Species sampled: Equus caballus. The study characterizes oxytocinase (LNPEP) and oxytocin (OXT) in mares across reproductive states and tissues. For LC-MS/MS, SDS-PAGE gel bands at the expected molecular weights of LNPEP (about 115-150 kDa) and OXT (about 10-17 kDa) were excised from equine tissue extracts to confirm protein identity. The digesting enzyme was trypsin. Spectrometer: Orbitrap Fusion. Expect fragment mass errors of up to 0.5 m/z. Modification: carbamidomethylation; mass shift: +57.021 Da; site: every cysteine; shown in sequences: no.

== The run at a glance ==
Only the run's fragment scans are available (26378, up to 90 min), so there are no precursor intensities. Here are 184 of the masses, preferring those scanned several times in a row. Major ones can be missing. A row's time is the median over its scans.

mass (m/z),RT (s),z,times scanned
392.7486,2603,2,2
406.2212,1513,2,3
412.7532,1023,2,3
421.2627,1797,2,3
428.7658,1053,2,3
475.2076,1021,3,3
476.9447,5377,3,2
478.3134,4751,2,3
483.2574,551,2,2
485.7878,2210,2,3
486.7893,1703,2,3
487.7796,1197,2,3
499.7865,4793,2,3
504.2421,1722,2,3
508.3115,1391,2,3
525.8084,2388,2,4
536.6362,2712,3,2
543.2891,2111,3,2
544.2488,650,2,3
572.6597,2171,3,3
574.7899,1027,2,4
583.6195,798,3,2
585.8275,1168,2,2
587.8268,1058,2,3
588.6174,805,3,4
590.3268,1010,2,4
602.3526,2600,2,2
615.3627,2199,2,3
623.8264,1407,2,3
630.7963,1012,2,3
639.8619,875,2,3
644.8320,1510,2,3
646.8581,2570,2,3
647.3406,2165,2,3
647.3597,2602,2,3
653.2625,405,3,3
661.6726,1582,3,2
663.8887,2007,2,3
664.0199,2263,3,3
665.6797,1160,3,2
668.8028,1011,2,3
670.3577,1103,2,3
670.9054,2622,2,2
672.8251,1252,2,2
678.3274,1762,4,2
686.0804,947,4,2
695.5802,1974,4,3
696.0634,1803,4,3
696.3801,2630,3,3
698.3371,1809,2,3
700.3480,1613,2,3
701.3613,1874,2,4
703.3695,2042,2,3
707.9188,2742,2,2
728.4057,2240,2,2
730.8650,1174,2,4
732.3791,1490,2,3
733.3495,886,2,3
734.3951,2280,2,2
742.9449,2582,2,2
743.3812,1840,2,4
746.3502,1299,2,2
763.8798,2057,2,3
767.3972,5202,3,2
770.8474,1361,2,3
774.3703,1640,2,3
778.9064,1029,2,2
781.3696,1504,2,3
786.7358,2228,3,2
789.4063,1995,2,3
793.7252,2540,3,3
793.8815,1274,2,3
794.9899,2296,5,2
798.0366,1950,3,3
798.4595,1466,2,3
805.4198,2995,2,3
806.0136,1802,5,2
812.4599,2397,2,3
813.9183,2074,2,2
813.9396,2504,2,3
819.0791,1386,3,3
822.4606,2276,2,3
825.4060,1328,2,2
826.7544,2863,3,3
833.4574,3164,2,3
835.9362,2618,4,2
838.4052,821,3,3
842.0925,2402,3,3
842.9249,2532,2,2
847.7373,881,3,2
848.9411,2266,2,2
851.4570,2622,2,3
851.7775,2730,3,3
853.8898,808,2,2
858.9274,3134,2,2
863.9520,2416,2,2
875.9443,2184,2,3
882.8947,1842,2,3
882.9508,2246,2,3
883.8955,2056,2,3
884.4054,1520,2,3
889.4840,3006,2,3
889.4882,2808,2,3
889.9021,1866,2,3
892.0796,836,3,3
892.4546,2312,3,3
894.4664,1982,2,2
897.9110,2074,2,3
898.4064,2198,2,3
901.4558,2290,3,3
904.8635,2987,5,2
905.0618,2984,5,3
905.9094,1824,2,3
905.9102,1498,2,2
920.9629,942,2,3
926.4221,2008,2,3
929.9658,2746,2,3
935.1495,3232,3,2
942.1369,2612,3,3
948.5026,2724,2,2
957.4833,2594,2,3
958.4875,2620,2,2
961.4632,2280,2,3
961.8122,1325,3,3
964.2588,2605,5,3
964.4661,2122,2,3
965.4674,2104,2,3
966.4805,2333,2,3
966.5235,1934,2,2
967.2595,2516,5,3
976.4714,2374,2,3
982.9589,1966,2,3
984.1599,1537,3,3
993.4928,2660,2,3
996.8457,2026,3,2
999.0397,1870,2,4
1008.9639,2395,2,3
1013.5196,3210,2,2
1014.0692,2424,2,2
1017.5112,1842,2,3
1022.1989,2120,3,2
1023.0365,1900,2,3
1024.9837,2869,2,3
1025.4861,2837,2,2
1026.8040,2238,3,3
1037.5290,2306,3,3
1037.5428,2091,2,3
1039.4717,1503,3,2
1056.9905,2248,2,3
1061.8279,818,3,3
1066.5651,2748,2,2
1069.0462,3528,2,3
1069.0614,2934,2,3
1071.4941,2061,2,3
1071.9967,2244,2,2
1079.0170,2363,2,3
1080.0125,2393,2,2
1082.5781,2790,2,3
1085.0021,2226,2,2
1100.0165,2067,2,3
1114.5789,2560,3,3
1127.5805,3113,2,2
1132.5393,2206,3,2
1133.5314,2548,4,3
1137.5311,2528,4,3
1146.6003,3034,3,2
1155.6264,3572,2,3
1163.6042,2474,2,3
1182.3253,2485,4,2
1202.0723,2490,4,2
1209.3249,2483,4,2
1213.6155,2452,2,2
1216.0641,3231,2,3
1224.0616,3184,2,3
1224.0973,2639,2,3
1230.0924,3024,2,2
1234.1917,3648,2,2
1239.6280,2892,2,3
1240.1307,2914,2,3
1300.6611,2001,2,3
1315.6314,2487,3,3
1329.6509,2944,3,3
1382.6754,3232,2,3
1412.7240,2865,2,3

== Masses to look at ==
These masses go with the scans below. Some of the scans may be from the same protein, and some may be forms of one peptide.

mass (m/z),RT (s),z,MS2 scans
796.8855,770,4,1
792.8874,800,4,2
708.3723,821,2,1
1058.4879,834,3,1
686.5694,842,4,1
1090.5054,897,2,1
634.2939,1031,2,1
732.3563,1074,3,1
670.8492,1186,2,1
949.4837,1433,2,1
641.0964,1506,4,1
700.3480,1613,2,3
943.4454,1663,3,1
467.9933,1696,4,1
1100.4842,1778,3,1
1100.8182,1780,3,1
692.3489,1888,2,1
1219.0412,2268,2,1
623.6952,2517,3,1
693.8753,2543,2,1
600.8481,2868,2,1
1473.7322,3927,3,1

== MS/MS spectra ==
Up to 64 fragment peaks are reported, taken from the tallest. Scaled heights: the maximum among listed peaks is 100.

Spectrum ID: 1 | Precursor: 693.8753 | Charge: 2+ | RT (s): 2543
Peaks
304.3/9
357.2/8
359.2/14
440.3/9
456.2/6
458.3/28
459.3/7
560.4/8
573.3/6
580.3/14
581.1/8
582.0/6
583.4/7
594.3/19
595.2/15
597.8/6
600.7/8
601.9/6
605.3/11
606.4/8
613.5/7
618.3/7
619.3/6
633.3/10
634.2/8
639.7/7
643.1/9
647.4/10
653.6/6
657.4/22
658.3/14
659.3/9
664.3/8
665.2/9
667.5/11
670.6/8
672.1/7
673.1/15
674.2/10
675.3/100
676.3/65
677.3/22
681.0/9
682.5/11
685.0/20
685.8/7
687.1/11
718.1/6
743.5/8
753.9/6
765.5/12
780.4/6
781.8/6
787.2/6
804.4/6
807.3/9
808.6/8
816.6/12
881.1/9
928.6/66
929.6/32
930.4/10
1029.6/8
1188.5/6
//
Labelled peaks:
304.3,y2 +ER
1188.5,y9
675.3,b6-H2O
580.3,y4 or b5
807.3,y6 or b7
685.0,precursor-H2O²⁺
Best candidate: VVYAFLNLYER (prob. 90%)
From: Terpene cyclase/mutase family member (LSS, A0A5F5PKW5)

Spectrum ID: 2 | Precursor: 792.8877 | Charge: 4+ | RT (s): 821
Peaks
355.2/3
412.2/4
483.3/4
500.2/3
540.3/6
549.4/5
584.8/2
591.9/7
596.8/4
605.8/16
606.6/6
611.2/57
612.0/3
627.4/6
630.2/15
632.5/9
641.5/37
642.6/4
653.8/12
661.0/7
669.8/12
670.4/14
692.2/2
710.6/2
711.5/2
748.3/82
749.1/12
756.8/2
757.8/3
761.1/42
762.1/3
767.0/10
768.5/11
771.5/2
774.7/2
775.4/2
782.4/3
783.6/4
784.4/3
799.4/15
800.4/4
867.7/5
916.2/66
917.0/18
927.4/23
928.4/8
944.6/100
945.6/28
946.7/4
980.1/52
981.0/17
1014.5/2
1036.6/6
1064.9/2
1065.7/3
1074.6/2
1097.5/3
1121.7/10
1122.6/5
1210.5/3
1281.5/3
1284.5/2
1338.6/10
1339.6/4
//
Labelled peaks:
867.7,y19²⁺
916.2,y20²⁺ +P
611.2,y20³⁺
944.6,y21²⁺ +G
630.2,y21³⁺
980.1,y22²⁺ +A
653.8,y22³⁺
1036.6,y23²⁺ +I
748.3,y25³⁺ +P(+15.99)G
799.4,b9
1097.5,b13
549.4,b13²⁺
1210.5,b14 +I
605.8,b14²⁺
1281.5,b15 +A
641.5,b15²⁺
1338.6,b16 +G
669.8,b16²⁺
632.5,b15-H2O²⁺
927.4,y9 or b11
1121.7,y25²⁺ or b27²⁺
800.4,b9 13C
1339.6,b16 13C
Best candidate: GAP(+15.99)GEKGEGGAP(+15.99)GIAGPP(+15.99)GGSGPAGPP(+15.99)GPQGVKGER (prob. 25%); GAP(+15.99)GEKGEGGAP(+15.99)GIAGPP(+15.99)GGSGPAGPPGP(+15.99)QGVKGER (prob. 10%)
From: Collagen type III alpha 1 chain (COL3A1, A0A9L0T3T3), if the peptide is right

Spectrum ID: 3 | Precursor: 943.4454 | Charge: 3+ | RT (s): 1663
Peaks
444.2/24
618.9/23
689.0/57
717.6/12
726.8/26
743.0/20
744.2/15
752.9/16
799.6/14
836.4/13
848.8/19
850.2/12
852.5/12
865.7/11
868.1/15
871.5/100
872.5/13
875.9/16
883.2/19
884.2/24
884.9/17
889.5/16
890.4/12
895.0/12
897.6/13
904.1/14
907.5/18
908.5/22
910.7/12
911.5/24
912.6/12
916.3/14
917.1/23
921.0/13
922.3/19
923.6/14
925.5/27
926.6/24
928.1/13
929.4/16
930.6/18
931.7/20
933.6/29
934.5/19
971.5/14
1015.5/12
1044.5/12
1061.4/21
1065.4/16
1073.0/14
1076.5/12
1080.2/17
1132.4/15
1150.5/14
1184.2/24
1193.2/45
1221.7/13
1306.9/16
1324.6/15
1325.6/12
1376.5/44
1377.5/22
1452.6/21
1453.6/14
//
Labelled peaks:
444.2,y4
1061.4,y10
1132.4,y11 +A
1376.5,y13 +PF
689.0,y13²⁺
752.9,y14²⁺ +Q
1015.5,y19²⁺
1080.2,y20²⁺ +E
1306.9,y24²⁺
871.5,y24³⁺
1324.6,b12
1452.6,b13 +Q
726.8,b13²⁺
848.8,b15²⁺ +PF
1193.2,b22²⁺
1221.7,b23²⁺ +G
1065.4,b10-NH3
1325.6,b12 13C
1377.5,y13 13C
1453.6,b13 13C
Best candidate: SEPVKEEGPELEQPFAQDTSSVGPDR (prob. 90%)
From: Scaffold attachment factor B (SAFB, F6ZF77)

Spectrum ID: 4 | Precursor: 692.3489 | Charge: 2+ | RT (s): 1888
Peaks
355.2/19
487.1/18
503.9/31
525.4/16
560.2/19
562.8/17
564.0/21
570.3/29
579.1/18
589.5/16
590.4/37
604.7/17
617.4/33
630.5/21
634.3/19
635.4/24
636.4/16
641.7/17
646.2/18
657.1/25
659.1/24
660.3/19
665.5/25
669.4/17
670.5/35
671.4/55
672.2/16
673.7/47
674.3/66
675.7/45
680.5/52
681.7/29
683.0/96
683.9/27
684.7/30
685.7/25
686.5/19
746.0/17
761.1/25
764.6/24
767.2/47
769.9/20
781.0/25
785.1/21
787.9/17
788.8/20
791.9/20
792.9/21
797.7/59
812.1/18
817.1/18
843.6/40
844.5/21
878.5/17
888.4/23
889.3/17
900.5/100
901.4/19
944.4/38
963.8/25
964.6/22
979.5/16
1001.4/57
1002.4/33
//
Labelled peaks:
617.4,y5
944.4,y8 +PDD
1001.4,y9 +G
767.2,b8
979.5,b10 +PD
634.3,b7-H2O
355.2,a4
683.0,precursor-H2O²⁺
1002.4,y9 13C
Best candidate: ILGVGPDDPDMVR (prob. 95%)
From: Terpene cyclase/mutase family member (LSS, A0A5F5PKW5)

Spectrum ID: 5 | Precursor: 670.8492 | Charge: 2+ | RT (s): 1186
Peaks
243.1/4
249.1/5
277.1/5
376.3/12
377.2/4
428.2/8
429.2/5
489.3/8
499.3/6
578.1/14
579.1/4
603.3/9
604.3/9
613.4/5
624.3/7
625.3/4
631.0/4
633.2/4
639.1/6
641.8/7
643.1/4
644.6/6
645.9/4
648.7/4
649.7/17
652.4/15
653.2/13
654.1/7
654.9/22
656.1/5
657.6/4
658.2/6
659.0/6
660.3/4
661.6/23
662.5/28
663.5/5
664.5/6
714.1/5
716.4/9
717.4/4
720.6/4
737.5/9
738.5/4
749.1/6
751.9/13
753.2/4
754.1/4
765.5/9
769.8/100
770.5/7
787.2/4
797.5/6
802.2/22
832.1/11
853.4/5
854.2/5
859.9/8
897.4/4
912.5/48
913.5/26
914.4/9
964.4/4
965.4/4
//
Labelled peaks:
489.3,y4
660.3,y6 +NG
578.1,y11²⁺
428.2,b4
624.3,b6 +PV
664.5,b7-NH3
964.4,b10-NH3
661.6,precursor-H2O²⁺
Best candidate: SVLQPVGNGEQGR (prob. 50%)
From: TBC1 domain family member 1 (TBC1D1, F7B8C2), if the peptide is right

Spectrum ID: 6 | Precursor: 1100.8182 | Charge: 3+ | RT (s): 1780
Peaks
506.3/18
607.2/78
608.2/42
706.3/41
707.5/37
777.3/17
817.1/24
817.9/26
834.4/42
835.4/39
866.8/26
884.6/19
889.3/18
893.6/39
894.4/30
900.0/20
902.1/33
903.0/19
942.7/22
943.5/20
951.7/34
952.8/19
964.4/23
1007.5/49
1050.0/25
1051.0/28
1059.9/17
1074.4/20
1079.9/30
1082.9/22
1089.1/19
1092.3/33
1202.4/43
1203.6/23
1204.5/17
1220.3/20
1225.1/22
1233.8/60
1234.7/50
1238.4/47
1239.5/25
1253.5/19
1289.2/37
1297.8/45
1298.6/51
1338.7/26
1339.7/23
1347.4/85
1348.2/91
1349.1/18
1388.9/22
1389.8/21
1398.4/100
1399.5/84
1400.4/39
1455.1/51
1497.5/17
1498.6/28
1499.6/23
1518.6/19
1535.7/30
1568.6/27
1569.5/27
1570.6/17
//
Labelled peaks:
506.3,y4
607.2,y5 +T
706.3,y6 +V
777.3,y7 +A
1238.4,y11
1398.4,y12 +C
1497.5,y13 +V
1568.6,y14 +A
1202.4,b10
817.1,b14²⁺
866.8,b15²⁺ +V
902.1,b16²⁺ +A
951.7,b17²⁺ +V
1089.1,b19²⁺ +CD
1233.8,b21²⁺ +CE
1297.8,b23²⁺ +GA
1347.4,b24²⁺ +V
1455.1,b26²⁺ +TN
834.4,y8 or y15²⁺
1220.3,y22²⁺ or y11-H2O
1203.6,b10 13C
1239.5,y11 13C
1399.5,y12 13C
1569.5,y14 13C
Best candidate: LM(+15.99)DNQNKDQVTTLDVAVCDCEGAVTNCGR picked at isotope +1 (prob. 95%)
From: Cadherin-1 (CDH1, F6Y0D9)

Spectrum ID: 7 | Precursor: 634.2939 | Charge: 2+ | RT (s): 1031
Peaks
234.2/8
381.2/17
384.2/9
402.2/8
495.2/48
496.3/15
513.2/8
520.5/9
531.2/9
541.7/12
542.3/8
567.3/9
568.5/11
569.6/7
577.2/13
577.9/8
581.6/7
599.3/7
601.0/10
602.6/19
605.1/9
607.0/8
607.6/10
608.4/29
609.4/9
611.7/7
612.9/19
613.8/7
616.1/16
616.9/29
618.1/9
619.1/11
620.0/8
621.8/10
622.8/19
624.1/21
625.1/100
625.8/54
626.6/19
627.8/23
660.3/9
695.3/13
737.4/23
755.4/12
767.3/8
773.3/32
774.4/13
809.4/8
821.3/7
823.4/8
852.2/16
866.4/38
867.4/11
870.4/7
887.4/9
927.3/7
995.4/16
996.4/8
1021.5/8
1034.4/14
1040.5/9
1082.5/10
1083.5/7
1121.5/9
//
Labelled peaks:
234.2,y2 +SK
381.2,y3 +F
495.2,y4 +N
608.4,y5 +I
737.4,y6 +E
866.4,y7 +E
995.4,y8 +E
1082.5,y9 +S
541.7,y9²⁺
577.2,y10²⁺ +A
402.2,b5
531.2,b6 +E
660.3,b7 +E
773.3,b8 +I
887.4,b9 +N
1034.4,b10 +F
1121.5,b11 +S
384.2,b5-H2O
513.2,b6-H2O
755.4,b8-H2O
870.4,b9-NH3
625.1,precursor-H2O²⁺
496.3,y4 13C
609.4,y5 13C
774.4,b8 13C
867.4,y7 13C
996.4,y8 13C
1083.5,y9 13C
Best candidate: GGASEEEINFSK (prob. 99%)
From: Carboxylic ester hydrolase (LOC100051065, A0A3Q2LAR7)

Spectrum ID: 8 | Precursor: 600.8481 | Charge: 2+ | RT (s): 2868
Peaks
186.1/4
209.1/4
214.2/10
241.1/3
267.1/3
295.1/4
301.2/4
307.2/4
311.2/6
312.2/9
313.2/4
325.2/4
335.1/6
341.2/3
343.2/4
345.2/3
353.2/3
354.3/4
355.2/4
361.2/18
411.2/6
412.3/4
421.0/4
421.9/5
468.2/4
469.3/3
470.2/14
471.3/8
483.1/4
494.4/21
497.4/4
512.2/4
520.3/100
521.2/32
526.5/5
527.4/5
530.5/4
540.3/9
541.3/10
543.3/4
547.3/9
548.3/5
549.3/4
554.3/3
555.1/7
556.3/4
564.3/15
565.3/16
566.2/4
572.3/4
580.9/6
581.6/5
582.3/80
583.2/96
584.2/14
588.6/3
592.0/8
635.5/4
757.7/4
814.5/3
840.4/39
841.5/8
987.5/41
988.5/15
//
Labelled peaks:
345.2,y3 +LGR
840.4,y7
987.5,y8 +F
494.4,y8²⁺
361.2,b3 +NVF
343.2,b3-H2O
554.3,b5-NH3
186.1,a2
214.2,b2 or y2-H2O
841.5,y7 13C
988.5,y8 13C
Best candidate: NVFPIWVLGR (prob. 90%)
From: Terpene cyclase/mutase family member (LSS, A0A5F5PKW5)

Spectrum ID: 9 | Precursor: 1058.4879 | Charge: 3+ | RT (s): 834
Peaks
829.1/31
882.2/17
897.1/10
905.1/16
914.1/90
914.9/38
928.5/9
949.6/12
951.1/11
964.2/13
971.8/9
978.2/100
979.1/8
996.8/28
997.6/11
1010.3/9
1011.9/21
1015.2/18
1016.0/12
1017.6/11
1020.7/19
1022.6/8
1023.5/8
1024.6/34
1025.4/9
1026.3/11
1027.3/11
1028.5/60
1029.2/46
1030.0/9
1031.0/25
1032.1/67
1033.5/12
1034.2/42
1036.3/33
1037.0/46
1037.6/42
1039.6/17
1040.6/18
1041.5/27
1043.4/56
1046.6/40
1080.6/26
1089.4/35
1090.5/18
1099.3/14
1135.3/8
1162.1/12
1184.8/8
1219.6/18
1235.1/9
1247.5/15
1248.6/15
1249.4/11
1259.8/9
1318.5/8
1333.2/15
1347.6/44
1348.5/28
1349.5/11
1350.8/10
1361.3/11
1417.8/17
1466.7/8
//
Labelled peaks:
1089.4,y10
1247.5,y12 +GT
1318.5,y13 +A
829.1,y17²⁺
914.1,y19²⁺ +P(+15.99)G
949.6,y20²⁺ +A
978.2,y21²⁺ +G
1361.3,y30²⁺
1417.8,y31²⁺ +P(+15.99)
1219.6,b15
1347.6,b17 +GA
928.5,b23²⁺
964.2,b24²⁺ +A
1043.4,b26²⁺ +GT
1184.8,b29²⁺ +P(+15.99)GL
1350.8,b32²⁺ +QGM(+15.99)
1248.6,b30²⁺ or a16
1090.5,y10 13C
1348.5,b17 13C
Best candidate: GGAGPP(+15.99)GP(+15.99)EGGKGPAGAP(+15.99)GPP(+15.99)GAAGTP(+15.99)GLQGM(+15.99)P(+15.99)GER (prob. 25%); GGAGP(+15.99)P(+15.99)GPEGGKGPAGAP(+15.99)GPP(+15.99)GAAGTP(+15.99)GLQGM(+15.99)P(+15.99)GER (prob. 10%)
From: Collagen type III alpha 1 chain (COL3A1, A0A9L0T3T3), if the peptide is right

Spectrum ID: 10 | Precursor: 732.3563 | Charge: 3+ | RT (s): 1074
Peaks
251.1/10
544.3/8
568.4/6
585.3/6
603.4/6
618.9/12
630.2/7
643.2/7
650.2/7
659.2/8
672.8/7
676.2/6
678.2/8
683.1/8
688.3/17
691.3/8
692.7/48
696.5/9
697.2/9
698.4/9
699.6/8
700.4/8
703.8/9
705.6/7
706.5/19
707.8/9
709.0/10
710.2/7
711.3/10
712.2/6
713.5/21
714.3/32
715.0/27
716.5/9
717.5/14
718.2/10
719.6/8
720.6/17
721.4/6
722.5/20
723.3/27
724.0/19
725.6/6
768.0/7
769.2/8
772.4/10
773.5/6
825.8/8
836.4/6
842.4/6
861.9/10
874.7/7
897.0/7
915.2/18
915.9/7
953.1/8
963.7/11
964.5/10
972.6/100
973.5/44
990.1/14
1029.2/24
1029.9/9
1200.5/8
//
Labelled peaks:
544.3,y5
772.4,y7 +EV
711.3,y12²⁺
915.2,y16²⁺
972.6,y17²⁺ +D
1029.2,y18²⁺ +I
251.1,b2 +HI
825.8,b14²⁺
963.7,y17-H2O²⁺
773.5,y7 13C
Best candidate: HIDSAYSYNNEKEVGQAIR picked at isotope +1 (prob. 75%)
From: Aldo-keto reductase family 1 member C23-like protein (PGFS, Q6W8P9), if the peptide is right

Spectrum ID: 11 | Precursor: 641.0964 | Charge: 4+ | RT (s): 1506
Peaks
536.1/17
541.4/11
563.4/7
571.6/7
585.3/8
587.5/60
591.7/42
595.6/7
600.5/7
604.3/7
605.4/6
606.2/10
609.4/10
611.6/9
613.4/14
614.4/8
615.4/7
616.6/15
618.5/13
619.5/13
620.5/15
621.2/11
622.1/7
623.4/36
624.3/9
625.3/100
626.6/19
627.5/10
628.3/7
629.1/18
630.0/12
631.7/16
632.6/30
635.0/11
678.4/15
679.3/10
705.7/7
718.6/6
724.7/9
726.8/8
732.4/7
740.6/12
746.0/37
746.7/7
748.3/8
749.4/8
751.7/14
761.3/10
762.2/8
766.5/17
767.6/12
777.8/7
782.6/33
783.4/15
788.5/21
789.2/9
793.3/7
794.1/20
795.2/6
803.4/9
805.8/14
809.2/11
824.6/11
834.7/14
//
Labelled peaks:
766.5,y6
635.0,y11²⁺
746.0,y20³⁺
834.7,b16²⁺
623.4,b6-H2O
624.3,b6-H2O 13C
Best candidate: VVQGKEPAHLM(+15.99)SLFGGKPM(+15.99)IVYK (prob. 98%)
From: Gelsolin (GSN, Q28372)

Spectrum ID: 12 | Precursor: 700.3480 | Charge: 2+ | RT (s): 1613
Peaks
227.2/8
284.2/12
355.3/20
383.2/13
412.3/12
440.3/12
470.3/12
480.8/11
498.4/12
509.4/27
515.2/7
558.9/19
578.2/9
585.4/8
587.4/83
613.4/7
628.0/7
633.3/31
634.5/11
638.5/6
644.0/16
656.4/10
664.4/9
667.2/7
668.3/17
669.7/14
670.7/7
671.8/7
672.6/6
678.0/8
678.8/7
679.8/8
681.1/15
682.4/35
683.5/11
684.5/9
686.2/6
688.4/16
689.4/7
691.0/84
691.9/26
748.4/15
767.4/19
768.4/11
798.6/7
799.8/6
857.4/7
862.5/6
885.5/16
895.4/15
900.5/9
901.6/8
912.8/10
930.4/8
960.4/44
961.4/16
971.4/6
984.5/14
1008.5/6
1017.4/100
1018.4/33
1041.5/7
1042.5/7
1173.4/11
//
Compared with scan 4, this peptide measures about 16.00 Da heavier. Shared peaks include scan 4's b8. Shifted by that mass: scan 4's y5 to 633.3, y8 to 960.4, y9 to 1017.4.
Labelled peaks:
633.3,y5
748.4,y6 +D
960.4,y8 +PD
480.8,y8²⁺
1017.4,y9 +G
558.9,y10²⁺ +V
1173.4,y11 +G
587.4,y11²⁺
644.0,y12²⁺ +L
227.2,b2 +IL
284.2,b3 +G
383.2,b4 +V
440.3,b5 +G
767.4,b8 +PDD
355.3,a4
412.3,a5
509.4,y9²⁺ or a6
691.0,precursor-H2O²⁺
634.5,y5 13C
768.4,b8 13C
961.4,y8 13C
1018.4,y9 13C
Best candidate: ILGVGPDDPDM(+15.99)VR (prob. 99%)
From: Terpene cyclase/mutase family member (LSS, A0A5F5PKW5)

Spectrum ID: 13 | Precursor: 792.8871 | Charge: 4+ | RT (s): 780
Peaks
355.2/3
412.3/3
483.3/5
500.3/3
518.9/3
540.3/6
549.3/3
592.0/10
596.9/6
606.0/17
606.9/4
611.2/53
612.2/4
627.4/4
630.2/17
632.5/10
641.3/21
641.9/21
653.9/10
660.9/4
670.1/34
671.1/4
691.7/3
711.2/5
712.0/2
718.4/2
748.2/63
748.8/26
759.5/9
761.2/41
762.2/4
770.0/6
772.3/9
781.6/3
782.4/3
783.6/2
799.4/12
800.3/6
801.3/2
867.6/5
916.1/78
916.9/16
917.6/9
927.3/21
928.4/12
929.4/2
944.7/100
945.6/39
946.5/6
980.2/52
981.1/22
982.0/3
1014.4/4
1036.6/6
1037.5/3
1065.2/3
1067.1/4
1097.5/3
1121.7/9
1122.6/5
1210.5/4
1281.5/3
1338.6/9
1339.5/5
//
Labelled peaks:
867.6,y19²⁺
916.1,y20²⁺ +P
611.2,y20³⁺
944.7,y21²⁺ +G
630.2,y21³⁺
980.2,y22²⁺ +A
653.9,y22³⁺
1036.6,y23²⁺ +I
748.2,y25³⁺ +P(+15.99)G
799.4,b9
1097.5,b13
549.3,b13²⁺
1210.5,b14 +I
606.0,b14²⁺
1281.5,b15 +A
641.3,b15²⁺
1338.6,b16 +G
670.1,b16²⁺
718.4,b17²⁺ +P
627.4,y6-H2O
632.5,b15-H2O²⁺
927.3,b11 or y9
1121.7,y25²⁺ or b27²⁺
800.3,b9 13C
1339.5,b16 13C
Best candidate: GAP(+15.99)GEKGEGGAP(+15.99)GIAGPP(+15.99)GGSGPAGPP(+15.99)GPQGVKGER (prob. 20%); GAP(+15.99)GEKGEGGAP(+15.99)GIAGPP(+15.99)GGSGPAGPPGP(+15.99)QGVKGER (prob. 10%)
From: Collagen type III alpha 1 chain (COL3A1, A0A9L0T3T3), if the peptide is right

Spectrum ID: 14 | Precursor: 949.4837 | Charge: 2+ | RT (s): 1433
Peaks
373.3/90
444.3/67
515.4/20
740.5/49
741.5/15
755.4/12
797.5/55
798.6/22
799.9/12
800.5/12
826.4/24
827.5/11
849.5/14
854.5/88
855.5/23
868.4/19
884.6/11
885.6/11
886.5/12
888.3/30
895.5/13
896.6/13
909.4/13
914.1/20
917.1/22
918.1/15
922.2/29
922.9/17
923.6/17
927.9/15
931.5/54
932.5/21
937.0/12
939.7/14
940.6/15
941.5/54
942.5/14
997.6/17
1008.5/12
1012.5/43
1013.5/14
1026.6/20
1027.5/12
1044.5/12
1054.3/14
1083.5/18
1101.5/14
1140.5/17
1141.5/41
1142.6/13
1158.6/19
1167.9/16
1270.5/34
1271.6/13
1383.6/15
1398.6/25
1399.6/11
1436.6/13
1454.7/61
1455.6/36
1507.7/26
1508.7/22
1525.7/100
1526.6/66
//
Labelled peaks:
373.3,y3 +PTR
444.3,y4 +A
515.4,y5 +A
740.5,y7 +PQ
797.5,y8 +G
854.5,y9 +G
941.5,y10 +S
1012.5,y11 +A
1141.5,y12 +E
1270.5,y13 +E
1398.6,y14 +Q
799.9,y16²⁺ +SL
849.5,y17²⁺ +V
886.5,b8
1044.5,b10 +AS
1101.5,b11 +G
1158.6,b12 +G
1383.6,b14 +PQ
1454.7,b15 +A
1525.7,b16 +A
923.6,y10-H2O
868.4,b8-H2O
1026.6,b10-H2O
1083.5,b11-H2O
1140.5,b12-H2O
1436.6,b15-H2O
1507.7,b16-H2O
741.5,y7 13C
798.6,y8 13C
855.5,y9 13C
942.5,y10 13C
1013.5,y11 13C
1142.6,y12 13C
1271.6,y13 13C
1399.6,y14 13C
1455.6,b15 13C
1508.7,b16-H2O 13C
1526.6,b16 13C
Best candidate: ISVSLQEEASGGPQAAPTR (prob. 99%)
From: lysophospholipase (PNPLA6, A0A5K1UAF9)

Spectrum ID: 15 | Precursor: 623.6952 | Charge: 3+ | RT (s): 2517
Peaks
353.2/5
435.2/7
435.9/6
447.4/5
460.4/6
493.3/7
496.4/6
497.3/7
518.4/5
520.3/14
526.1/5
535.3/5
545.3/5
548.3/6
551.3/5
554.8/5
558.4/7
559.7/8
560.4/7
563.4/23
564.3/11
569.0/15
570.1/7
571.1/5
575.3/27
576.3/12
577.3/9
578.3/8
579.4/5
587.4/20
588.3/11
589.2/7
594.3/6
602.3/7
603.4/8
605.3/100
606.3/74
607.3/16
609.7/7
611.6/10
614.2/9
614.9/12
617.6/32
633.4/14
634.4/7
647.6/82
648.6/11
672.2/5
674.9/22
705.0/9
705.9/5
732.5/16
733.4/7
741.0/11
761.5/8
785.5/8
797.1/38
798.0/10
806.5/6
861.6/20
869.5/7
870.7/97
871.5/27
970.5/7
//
Labelled peaks:
520.3,y4
633.4,y5 +L
732.5,y6 +V
869.5,y7 +H
970.5,y8 +T
647.6,y11²⁺ +PLI
705.0,y12²⁺ +D
761.5,y13²⁺ +L
870.7,y15²⁺ +FA
460.4,b4
575.3,b5 +D
785.5,b7 +PL
569.0,b10²⁺ +ITH
674.9,b12²⁺ +VL
558.4,b5-NH3
797.1,y14²⁺ or b14²⁺
861.6,b15²⁺ or y15-H2O²⁺
617.6,precursor-H2O³⁺
576.3,b5 13C
634.4,y5 13C
733.4,y6 13C
Best candidate: KFALDPLITHVLPFEK picked at isotope +1 (prob. 99%)
From: Alcohol dehydrogenase E chain (P00327)

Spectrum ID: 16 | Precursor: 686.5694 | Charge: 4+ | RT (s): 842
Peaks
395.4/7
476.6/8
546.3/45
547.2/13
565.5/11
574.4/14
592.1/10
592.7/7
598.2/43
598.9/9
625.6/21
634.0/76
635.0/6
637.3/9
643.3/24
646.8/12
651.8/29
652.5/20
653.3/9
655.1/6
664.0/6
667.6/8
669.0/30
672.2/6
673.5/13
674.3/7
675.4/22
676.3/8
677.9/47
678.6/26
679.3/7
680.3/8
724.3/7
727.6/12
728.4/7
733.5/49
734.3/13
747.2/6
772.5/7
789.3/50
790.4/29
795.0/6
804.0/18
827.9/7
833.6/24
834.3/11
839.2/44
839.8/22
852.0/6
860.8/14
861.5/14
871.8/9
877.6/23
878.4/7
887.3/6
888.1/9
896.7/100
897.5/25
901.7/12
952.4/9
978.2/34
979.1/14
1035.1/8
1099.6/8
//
Labelled peaks:
546.3,y5
675.4,y6 +E
789.3,y7 +N
395.4,y7²⁺
952.4,y8 +Y
476.6,y8²⁺
839.2,y22³⁺
877.6,y23³⁺ +D
574.4,b15³⁺
896.7,b16²⁺ +A
598.2,b16³⁺
978.2,b17²⁺ +Y
652.5,b17³⁺
1035.1,b18²⁺ +N
1099.6,b19²⁺ +E
795.0,b14-H2O²⁺
852.0,b15-H2O²⁺
733.5,b19³⁺ or y13²⁺
804.0,b14²⁺ or b21³⁺
547.2,y5 13C
676.3,y6 13C
790.4,y7 13C
Best candidate: LDGQTPHDERQESINAYNEPNSTK (prob. 90%)
From: SWI/SNF related, matrix associated, actin dependent regulator of chromatin, subfamily a, member 5 (SMARCA5, F7AE75)

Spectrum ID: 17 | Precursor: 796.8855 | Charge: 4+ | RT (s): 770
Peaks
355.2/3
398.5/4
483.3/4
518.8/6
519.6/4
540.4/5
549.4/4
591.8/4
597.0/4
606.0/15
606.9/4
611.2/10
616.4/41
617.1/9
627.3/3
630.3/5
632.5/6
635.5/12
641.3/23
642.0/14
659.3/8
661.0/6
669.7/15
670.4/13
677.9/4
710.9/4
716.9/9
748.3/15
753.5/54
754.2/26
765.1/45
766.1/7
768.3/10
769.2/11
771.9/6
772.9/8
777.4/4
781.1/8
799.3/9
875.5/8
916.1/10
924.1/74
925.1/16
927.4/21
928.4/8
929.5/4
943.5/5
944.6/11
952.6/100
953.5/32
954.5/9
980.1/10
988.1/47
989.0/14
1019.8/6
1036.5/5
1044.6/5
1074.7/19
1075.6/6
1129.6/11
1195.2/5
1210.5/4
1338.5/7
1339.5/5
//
Labelled peaks: none made
Best candidate: unknown

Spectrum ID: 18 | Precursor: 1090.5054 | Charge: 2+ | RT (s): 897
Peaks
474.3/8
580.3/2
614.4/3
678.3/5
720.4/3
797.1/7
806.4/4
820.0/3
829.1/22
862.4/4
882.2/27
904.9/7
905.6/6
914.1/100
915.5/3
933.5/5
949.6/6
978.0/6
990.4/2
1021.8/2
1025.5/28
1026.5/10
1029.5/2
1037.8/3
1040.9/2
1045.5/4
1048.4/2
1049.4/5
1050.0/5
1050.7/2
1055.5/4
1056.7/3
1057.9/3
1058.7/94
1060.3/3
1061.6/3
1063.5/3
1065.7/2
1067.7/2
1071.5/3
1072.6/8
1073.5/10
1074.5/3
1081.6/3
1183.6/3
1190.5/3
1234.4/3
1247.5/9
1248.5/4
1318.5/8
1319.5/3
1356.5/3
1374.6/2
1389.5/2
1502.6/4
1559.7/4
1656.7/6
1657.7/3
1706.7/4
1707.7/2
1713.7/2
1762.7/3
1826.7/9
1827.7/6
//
Labelled peaks:
474.3,y4
678.3,y6 +GM(+15.99)
1190.5,y11
1247.5,y12 +G
1318.5,y13 +A
1389.5,y14 +A
1656.7,y17 +PP(+15.99)G
829.1,y17²⁺
1713.7,y18 +G
1826.7,y19 +P(+15.99)
914.1,y19²⁺
978.0,y21²⁺ +GA
862.4,b11
933.5,b12 +A
990.4,b13 +G
1374.6,b17
1502.6,b18 +Q
1706.7,b20 +GM(+15.99)
1071.5,y10-H2O
915.5,b12-H2O
1073.5,b14-H2O
1356.5,b17-H2O
1063.5,a14
1081.6,precursor-H2O²⁺
1074.5,b14-H2O 13C
1248.5,y12 13C
1319.5,y13 13C
1657.7,y17 13C
1707.7,b20 13C
1827.7,y19 13C
Best candidate: GPAGAP(+15.99)GPP(+15.99)GAAGTP(+15.99)GLQGM(+15.99)P(+15.99)GER (prob. 70%)
From: Collagen type III alpha 1 chain (COL3A1, A0A9L0T3T3), if the peptide is right

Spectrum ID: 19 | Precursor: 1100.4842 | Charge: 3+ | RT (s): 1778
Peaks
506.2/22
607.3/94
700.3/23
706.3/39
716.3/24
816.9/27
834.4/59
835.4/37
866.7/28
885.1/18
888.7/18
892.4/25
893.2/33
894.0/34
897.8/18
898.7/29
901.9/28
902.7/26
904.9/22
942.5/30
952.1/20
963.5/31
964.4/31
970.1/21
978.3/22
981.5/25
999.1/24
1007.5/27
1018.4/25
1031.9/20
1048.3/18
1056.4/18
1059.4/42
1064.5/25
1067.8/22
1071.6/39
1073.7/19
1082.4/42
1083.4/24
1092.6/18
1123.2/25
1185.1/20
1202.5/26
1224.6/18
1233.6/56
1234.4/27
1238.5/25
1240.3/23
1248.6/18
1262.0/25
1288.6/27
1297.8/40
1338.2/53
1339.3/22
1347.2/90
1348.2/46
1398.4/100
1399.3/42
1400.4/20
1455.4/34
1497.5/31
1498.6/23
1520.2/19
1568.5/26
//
Labelled peaks:
506.2,y4
607.3,y5 +T
706.3,y6 +V
963.5,y9 +EGA
1123.2,y10 +C
1238.5,y11 +D
1398.4,y12 +C
1497.5,y13 +V
1568.5,y14 +A
892.4,y16²⁺ +DV
999.1,y18²⁺ +TL
1520.2,y27²⁺
1202.5,b10
816.9,b14²⁺
866.7,b15²⁺ +V
901.9,b16²⁺ +A
1031.9,b18²⁺ +VC
1233.6,b21²⁺ +DCE
1262.0,b22²⁺ +G
1297.8,b23²⁺ +A
1347.2,b24²⁺ +V
942.5,b17-H2O²⁺
1224.6,b21-H2O²⁺
1288.6,b23-H2O²⁺
1338.2,b24-H2O²⁺
834.4,y8 or y15²⁺
1399.3,y12 13C
1498.6,y13 13C
Best candidate: LM(+15.99)DNQNKDQVTTLDVAVCDCEGAVTNCGR (prob. 99%)
From: Cadherin-1 (CDH1, F6Y0D9)

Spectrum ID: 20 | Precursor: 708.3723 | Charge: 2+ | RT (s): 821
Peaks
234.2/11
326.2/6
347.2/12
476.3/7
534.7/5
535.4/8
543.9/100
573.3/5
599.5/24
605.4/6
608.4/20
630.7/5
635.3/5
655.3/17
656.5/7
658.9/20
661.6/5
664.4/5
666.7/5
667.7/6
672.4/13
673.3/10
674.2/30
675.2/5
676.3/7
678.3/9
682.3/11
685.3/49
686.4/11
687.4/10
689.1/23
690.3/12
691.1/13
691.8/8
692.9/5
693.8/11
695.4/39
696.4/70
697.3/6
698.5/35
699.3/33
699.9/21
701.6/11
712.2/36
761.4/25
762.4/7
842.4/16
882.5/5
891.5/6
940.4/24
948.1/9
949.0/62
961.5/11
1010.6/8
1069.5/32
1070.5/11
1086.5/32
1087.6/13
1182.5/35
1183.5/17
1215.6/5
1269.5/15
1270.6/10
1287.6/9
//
Labelled peaks:
234.2,y2 +SK
347.2,y3 +I
476.3,y4 +E
605.4,y5 +E
761.4,y6 +R
1086.5,y9 +PLD
543.9,y9²⁺
1215.6,y10 +E
608.4,y10²⁺
658.9,y11²⁺ +T
655.3,b6
940.4,b8 +RE
1069.5,b9 +E
1182.5,b10 +I
1269.5,b11 +S
635.3,b11²⁺
599.5,y10-H2O²⁺
656.5,b6 13C
762.4,y6 13C
1070.5,b9 13C
1087.6,y9 13C
1183.5,b10 13C
1270.6,b11 13C
Best candidate: VTEPLDREEISK (prob. 99%)
From: Cadherin-1 (CDH1, F6Y0D9)

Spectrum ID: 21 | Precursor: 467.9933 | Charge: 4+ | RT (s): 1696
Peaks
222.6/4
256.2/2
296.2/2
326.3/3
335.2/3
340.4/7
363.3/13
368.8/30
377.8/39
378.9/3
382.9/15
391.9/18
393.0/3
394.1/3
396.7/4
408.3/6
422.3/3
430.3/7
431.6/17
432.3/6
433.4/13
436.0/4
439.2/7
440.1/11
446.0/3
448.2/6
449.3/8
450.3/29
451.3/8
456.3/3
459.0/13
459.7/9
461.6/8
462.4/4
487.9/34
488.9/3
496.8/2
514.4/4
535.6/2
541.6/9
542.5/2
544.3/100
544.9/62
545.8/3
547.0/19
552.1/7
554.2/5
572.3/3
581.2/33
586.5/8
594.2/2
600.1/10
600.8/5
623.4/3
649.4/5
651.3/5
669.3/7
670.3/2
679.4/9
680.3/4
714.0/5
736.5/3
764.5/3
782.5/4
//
Labelled peaks: none made
Best candidate: no confident match

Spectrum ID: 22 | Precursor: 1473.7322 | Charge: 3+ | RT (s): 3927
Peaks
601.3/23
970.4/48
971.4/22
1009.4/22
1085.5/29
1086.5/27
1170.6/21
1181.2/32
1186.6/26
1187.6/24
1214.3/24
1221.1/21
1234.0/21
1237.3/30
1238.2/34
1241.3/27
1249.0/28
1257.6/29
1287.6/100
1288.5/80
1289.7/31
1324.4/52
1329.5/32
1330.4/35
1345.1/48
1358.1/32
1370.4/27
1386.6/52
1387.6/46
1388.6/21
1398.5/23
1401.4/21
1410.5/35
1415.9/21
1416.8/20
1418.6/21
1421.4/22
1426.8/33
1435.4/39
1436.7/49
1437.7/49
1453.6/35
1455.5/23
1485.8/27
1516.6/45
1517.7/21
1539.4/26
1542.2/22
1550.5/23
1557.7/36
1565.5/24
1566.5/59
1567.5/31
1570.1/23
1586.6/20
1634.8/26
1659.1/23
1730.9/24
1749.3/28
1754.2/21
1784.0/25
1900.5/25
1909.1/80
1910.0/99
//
Labelled peaks:
970.4,y9
1085.5,y10 +D
1186.6,y11 +T
1287.6,y12 +T
1386.6,y13 +V
1485.8,y14 +V
1009.4,y18²⁺
1181.2,y21²⁺ +NDN
1237.3,y22²⁺ +L
1345.1,y24²⁺ +TI
1909.1,y34²⁺
601.3,b6
1566.5,b15
1329.5,b24²⁺
1516.6,b27²⁺ +QFV
1565.5,b28²⁺ +V
971.4,y9 13C
1187.6,y11 13C
1288.5,y12 13C
1387.6,y13 13C
1567.5,b15 13C
Best candidate: VTDADVPNTPAWEAVYTILNDNEQQFVVTTDPVTNEGILK picked at isotope +2 (prob. 60%); VTDADVPNTPAWEAVYTILN(+0.98)DNEQQFVVTTDPVTNEGILK picked at isotope +1 (prob. 10%); VTDADVPNTPAWEAVYTILNDN(+0.98)EQQFVVTTDPVTNEGILK picked at isotope +1 (prob. 10%); VTDADVPN(+0.98)TPAWEAVYTILNDNEQQFVVTTDPVTNEGILK picked at isotope +1 (prob. 5%)
From: Cadherin-1 (CDH1, F6Y0D9)

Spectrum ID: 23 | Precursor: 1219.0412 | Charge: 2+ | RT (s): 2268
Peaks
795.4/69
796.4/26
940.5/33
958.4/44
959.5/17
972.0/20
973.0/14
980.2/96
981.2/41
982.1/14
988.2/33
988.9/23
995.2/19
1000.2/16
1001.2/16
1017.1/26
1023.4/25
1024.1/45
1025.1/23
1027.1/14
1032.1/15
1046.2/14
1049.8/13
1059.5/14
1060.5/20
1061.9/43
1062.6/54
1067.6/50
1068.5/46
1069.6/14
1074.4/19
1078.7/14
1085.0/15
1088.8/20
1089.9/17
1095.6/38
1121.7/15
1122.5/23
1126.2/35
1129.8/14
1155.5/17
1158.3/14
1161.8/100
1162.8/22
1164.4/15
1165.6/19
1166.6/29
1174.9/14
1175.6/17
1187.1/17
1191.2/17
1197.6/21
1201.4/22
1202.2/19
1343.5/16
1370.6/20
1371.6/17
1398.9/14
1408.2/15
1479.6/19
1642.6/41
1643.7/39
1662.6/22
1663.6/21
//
Labelled peaks:
795.4,y7
958.4,y8 +Y
1095.6,y9 +H
1370.6,y11 +FQ
1662.6,y13 +YE
1061.9,y17²⁺
1126.2,y19²⁺ +GA
1161.8,y20²⁺ +A
1067.6,b10
1479.6,b13 +FQH
1642.6,b14 +Y
796.4,y7 13C
959.5,y8 13C
1371.6,y11 13C
1643.7,b14 13C
1663.6,y13 13C
Best candidate: DAGAPTYVYEFQHYPSFSSDR (prob. 90%)
From: Carboxylic ester hydrolase (LOC100051065, A0A3Q2LAR7)

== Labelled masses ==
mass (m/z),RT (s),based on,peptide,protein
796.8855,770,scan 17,unlabelled,-
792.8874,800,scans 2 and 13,GAP(+15.99)GEKGEGGAP(+15.99)GIAGPP(+15.99)GGSGPAGPP(+15.99)GPQGVKGER (only a guess),"COL3A1, if the peptide is right"
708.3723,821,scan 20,VTEPLDREEISK,CDH1
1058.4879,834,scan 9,GGAGPP(+15.99)GP(+15.99)EGGKGPAGAP(+15.99)GPP(+15.99)GAAGTP(+15.99)GLQGM(+15.99)P(+15.99)GER (only a guess),"COL3A1, if the peptide is right"
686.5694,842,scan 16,LDGQTPHDERQESINAYNEPNSTK,SMARCA5
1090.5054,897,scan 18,GPAGAP(+15.99)GPP(+15.99)GAAGTP(+15.99)GLQGM(+15.99)P(+15.99)GER (uncertain),"COL3A1, if the peptide is right"
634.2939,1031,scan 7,GGASEEEINFSK,Carboxylic ester hydrolase (A0A3Q2LAR7)
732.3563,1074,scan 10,HIDSAYSYNNEKEVGQAIR picked at isotope +1 (uncertain),"PGFS, if the peptide is right"
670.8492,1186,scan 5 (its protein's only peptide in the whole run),SVLQPVGNGEQGR (only a guess),"TBC1D1, if the peptide is right (rests on one peptide)"
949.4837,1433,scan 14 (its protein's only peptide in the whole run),ISVSLQEEASGGPQAAPTR,PNPLA6 (rests on one peptide)
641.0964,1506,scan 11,VVQGKEPAHLM(+15.99)SLFGGKPM(+15.99)IVYK,GSN
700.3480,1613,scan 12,ILGVGPDDPDM(+15.99)VR,LSS
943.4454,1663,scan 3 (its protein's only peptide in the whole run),SEPVKEEGPELEQPFAQDTSSVGPDR,SAFB (rests on one peptide)
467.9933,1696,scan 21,unlabelled,-
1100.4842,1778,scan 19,LM(+15.99)DNQNKDQVTTLDVAVCDCEGAVTNCGR,CDH1
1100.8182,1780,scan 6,LM(+15.99)DNQNKDQVTTLDVAVCDCEGAVTNCGR picked at isotope +1,CDH1
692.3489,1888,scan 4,ILGVGPDDPDMVR,LSS
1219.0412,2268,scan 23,DAGAPTYVYEFQHYPSFSSDR,Carboxylic ester hydrolase (A0A3Q2LAR7)
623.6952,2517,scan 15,KFALDPLITHVLPFEK picked at isotope +1,Alcohol dehydrogenase E chain (P00327)
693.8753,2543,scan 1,VVYAFLNLYER,LSS
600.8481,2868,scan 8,NVFPIWVLGR,LSS
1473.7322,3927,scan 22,VTDADVPNTPAWEAVYTILNDNEQQFVVTTDPVTNEGILK picked at isotope +2 (uncertain),CDH1

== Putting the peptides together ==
- Scans 1, 4, 8 and 12: 3 peptides of Terpene cyclase/mutase family member (LSS, A0A5F5PKW5). These scans cover residues 163-175, 295-305 and 682-691 of its 705 residues.
- Scans 6, 19, 20 and 22: 3 peptides of Cadherin-1 (CDH1, F6Y0D9). These scans cover residues 217-228, 399-438 and 670-698 of its 911 residues.
- Scans 7 and 23: 2 peptides of Carboxylic ester hydrolase (LOC100051065, A0A3Q2LAR7). These scans cover residues 437-457 and 481-492 of its 565 residues.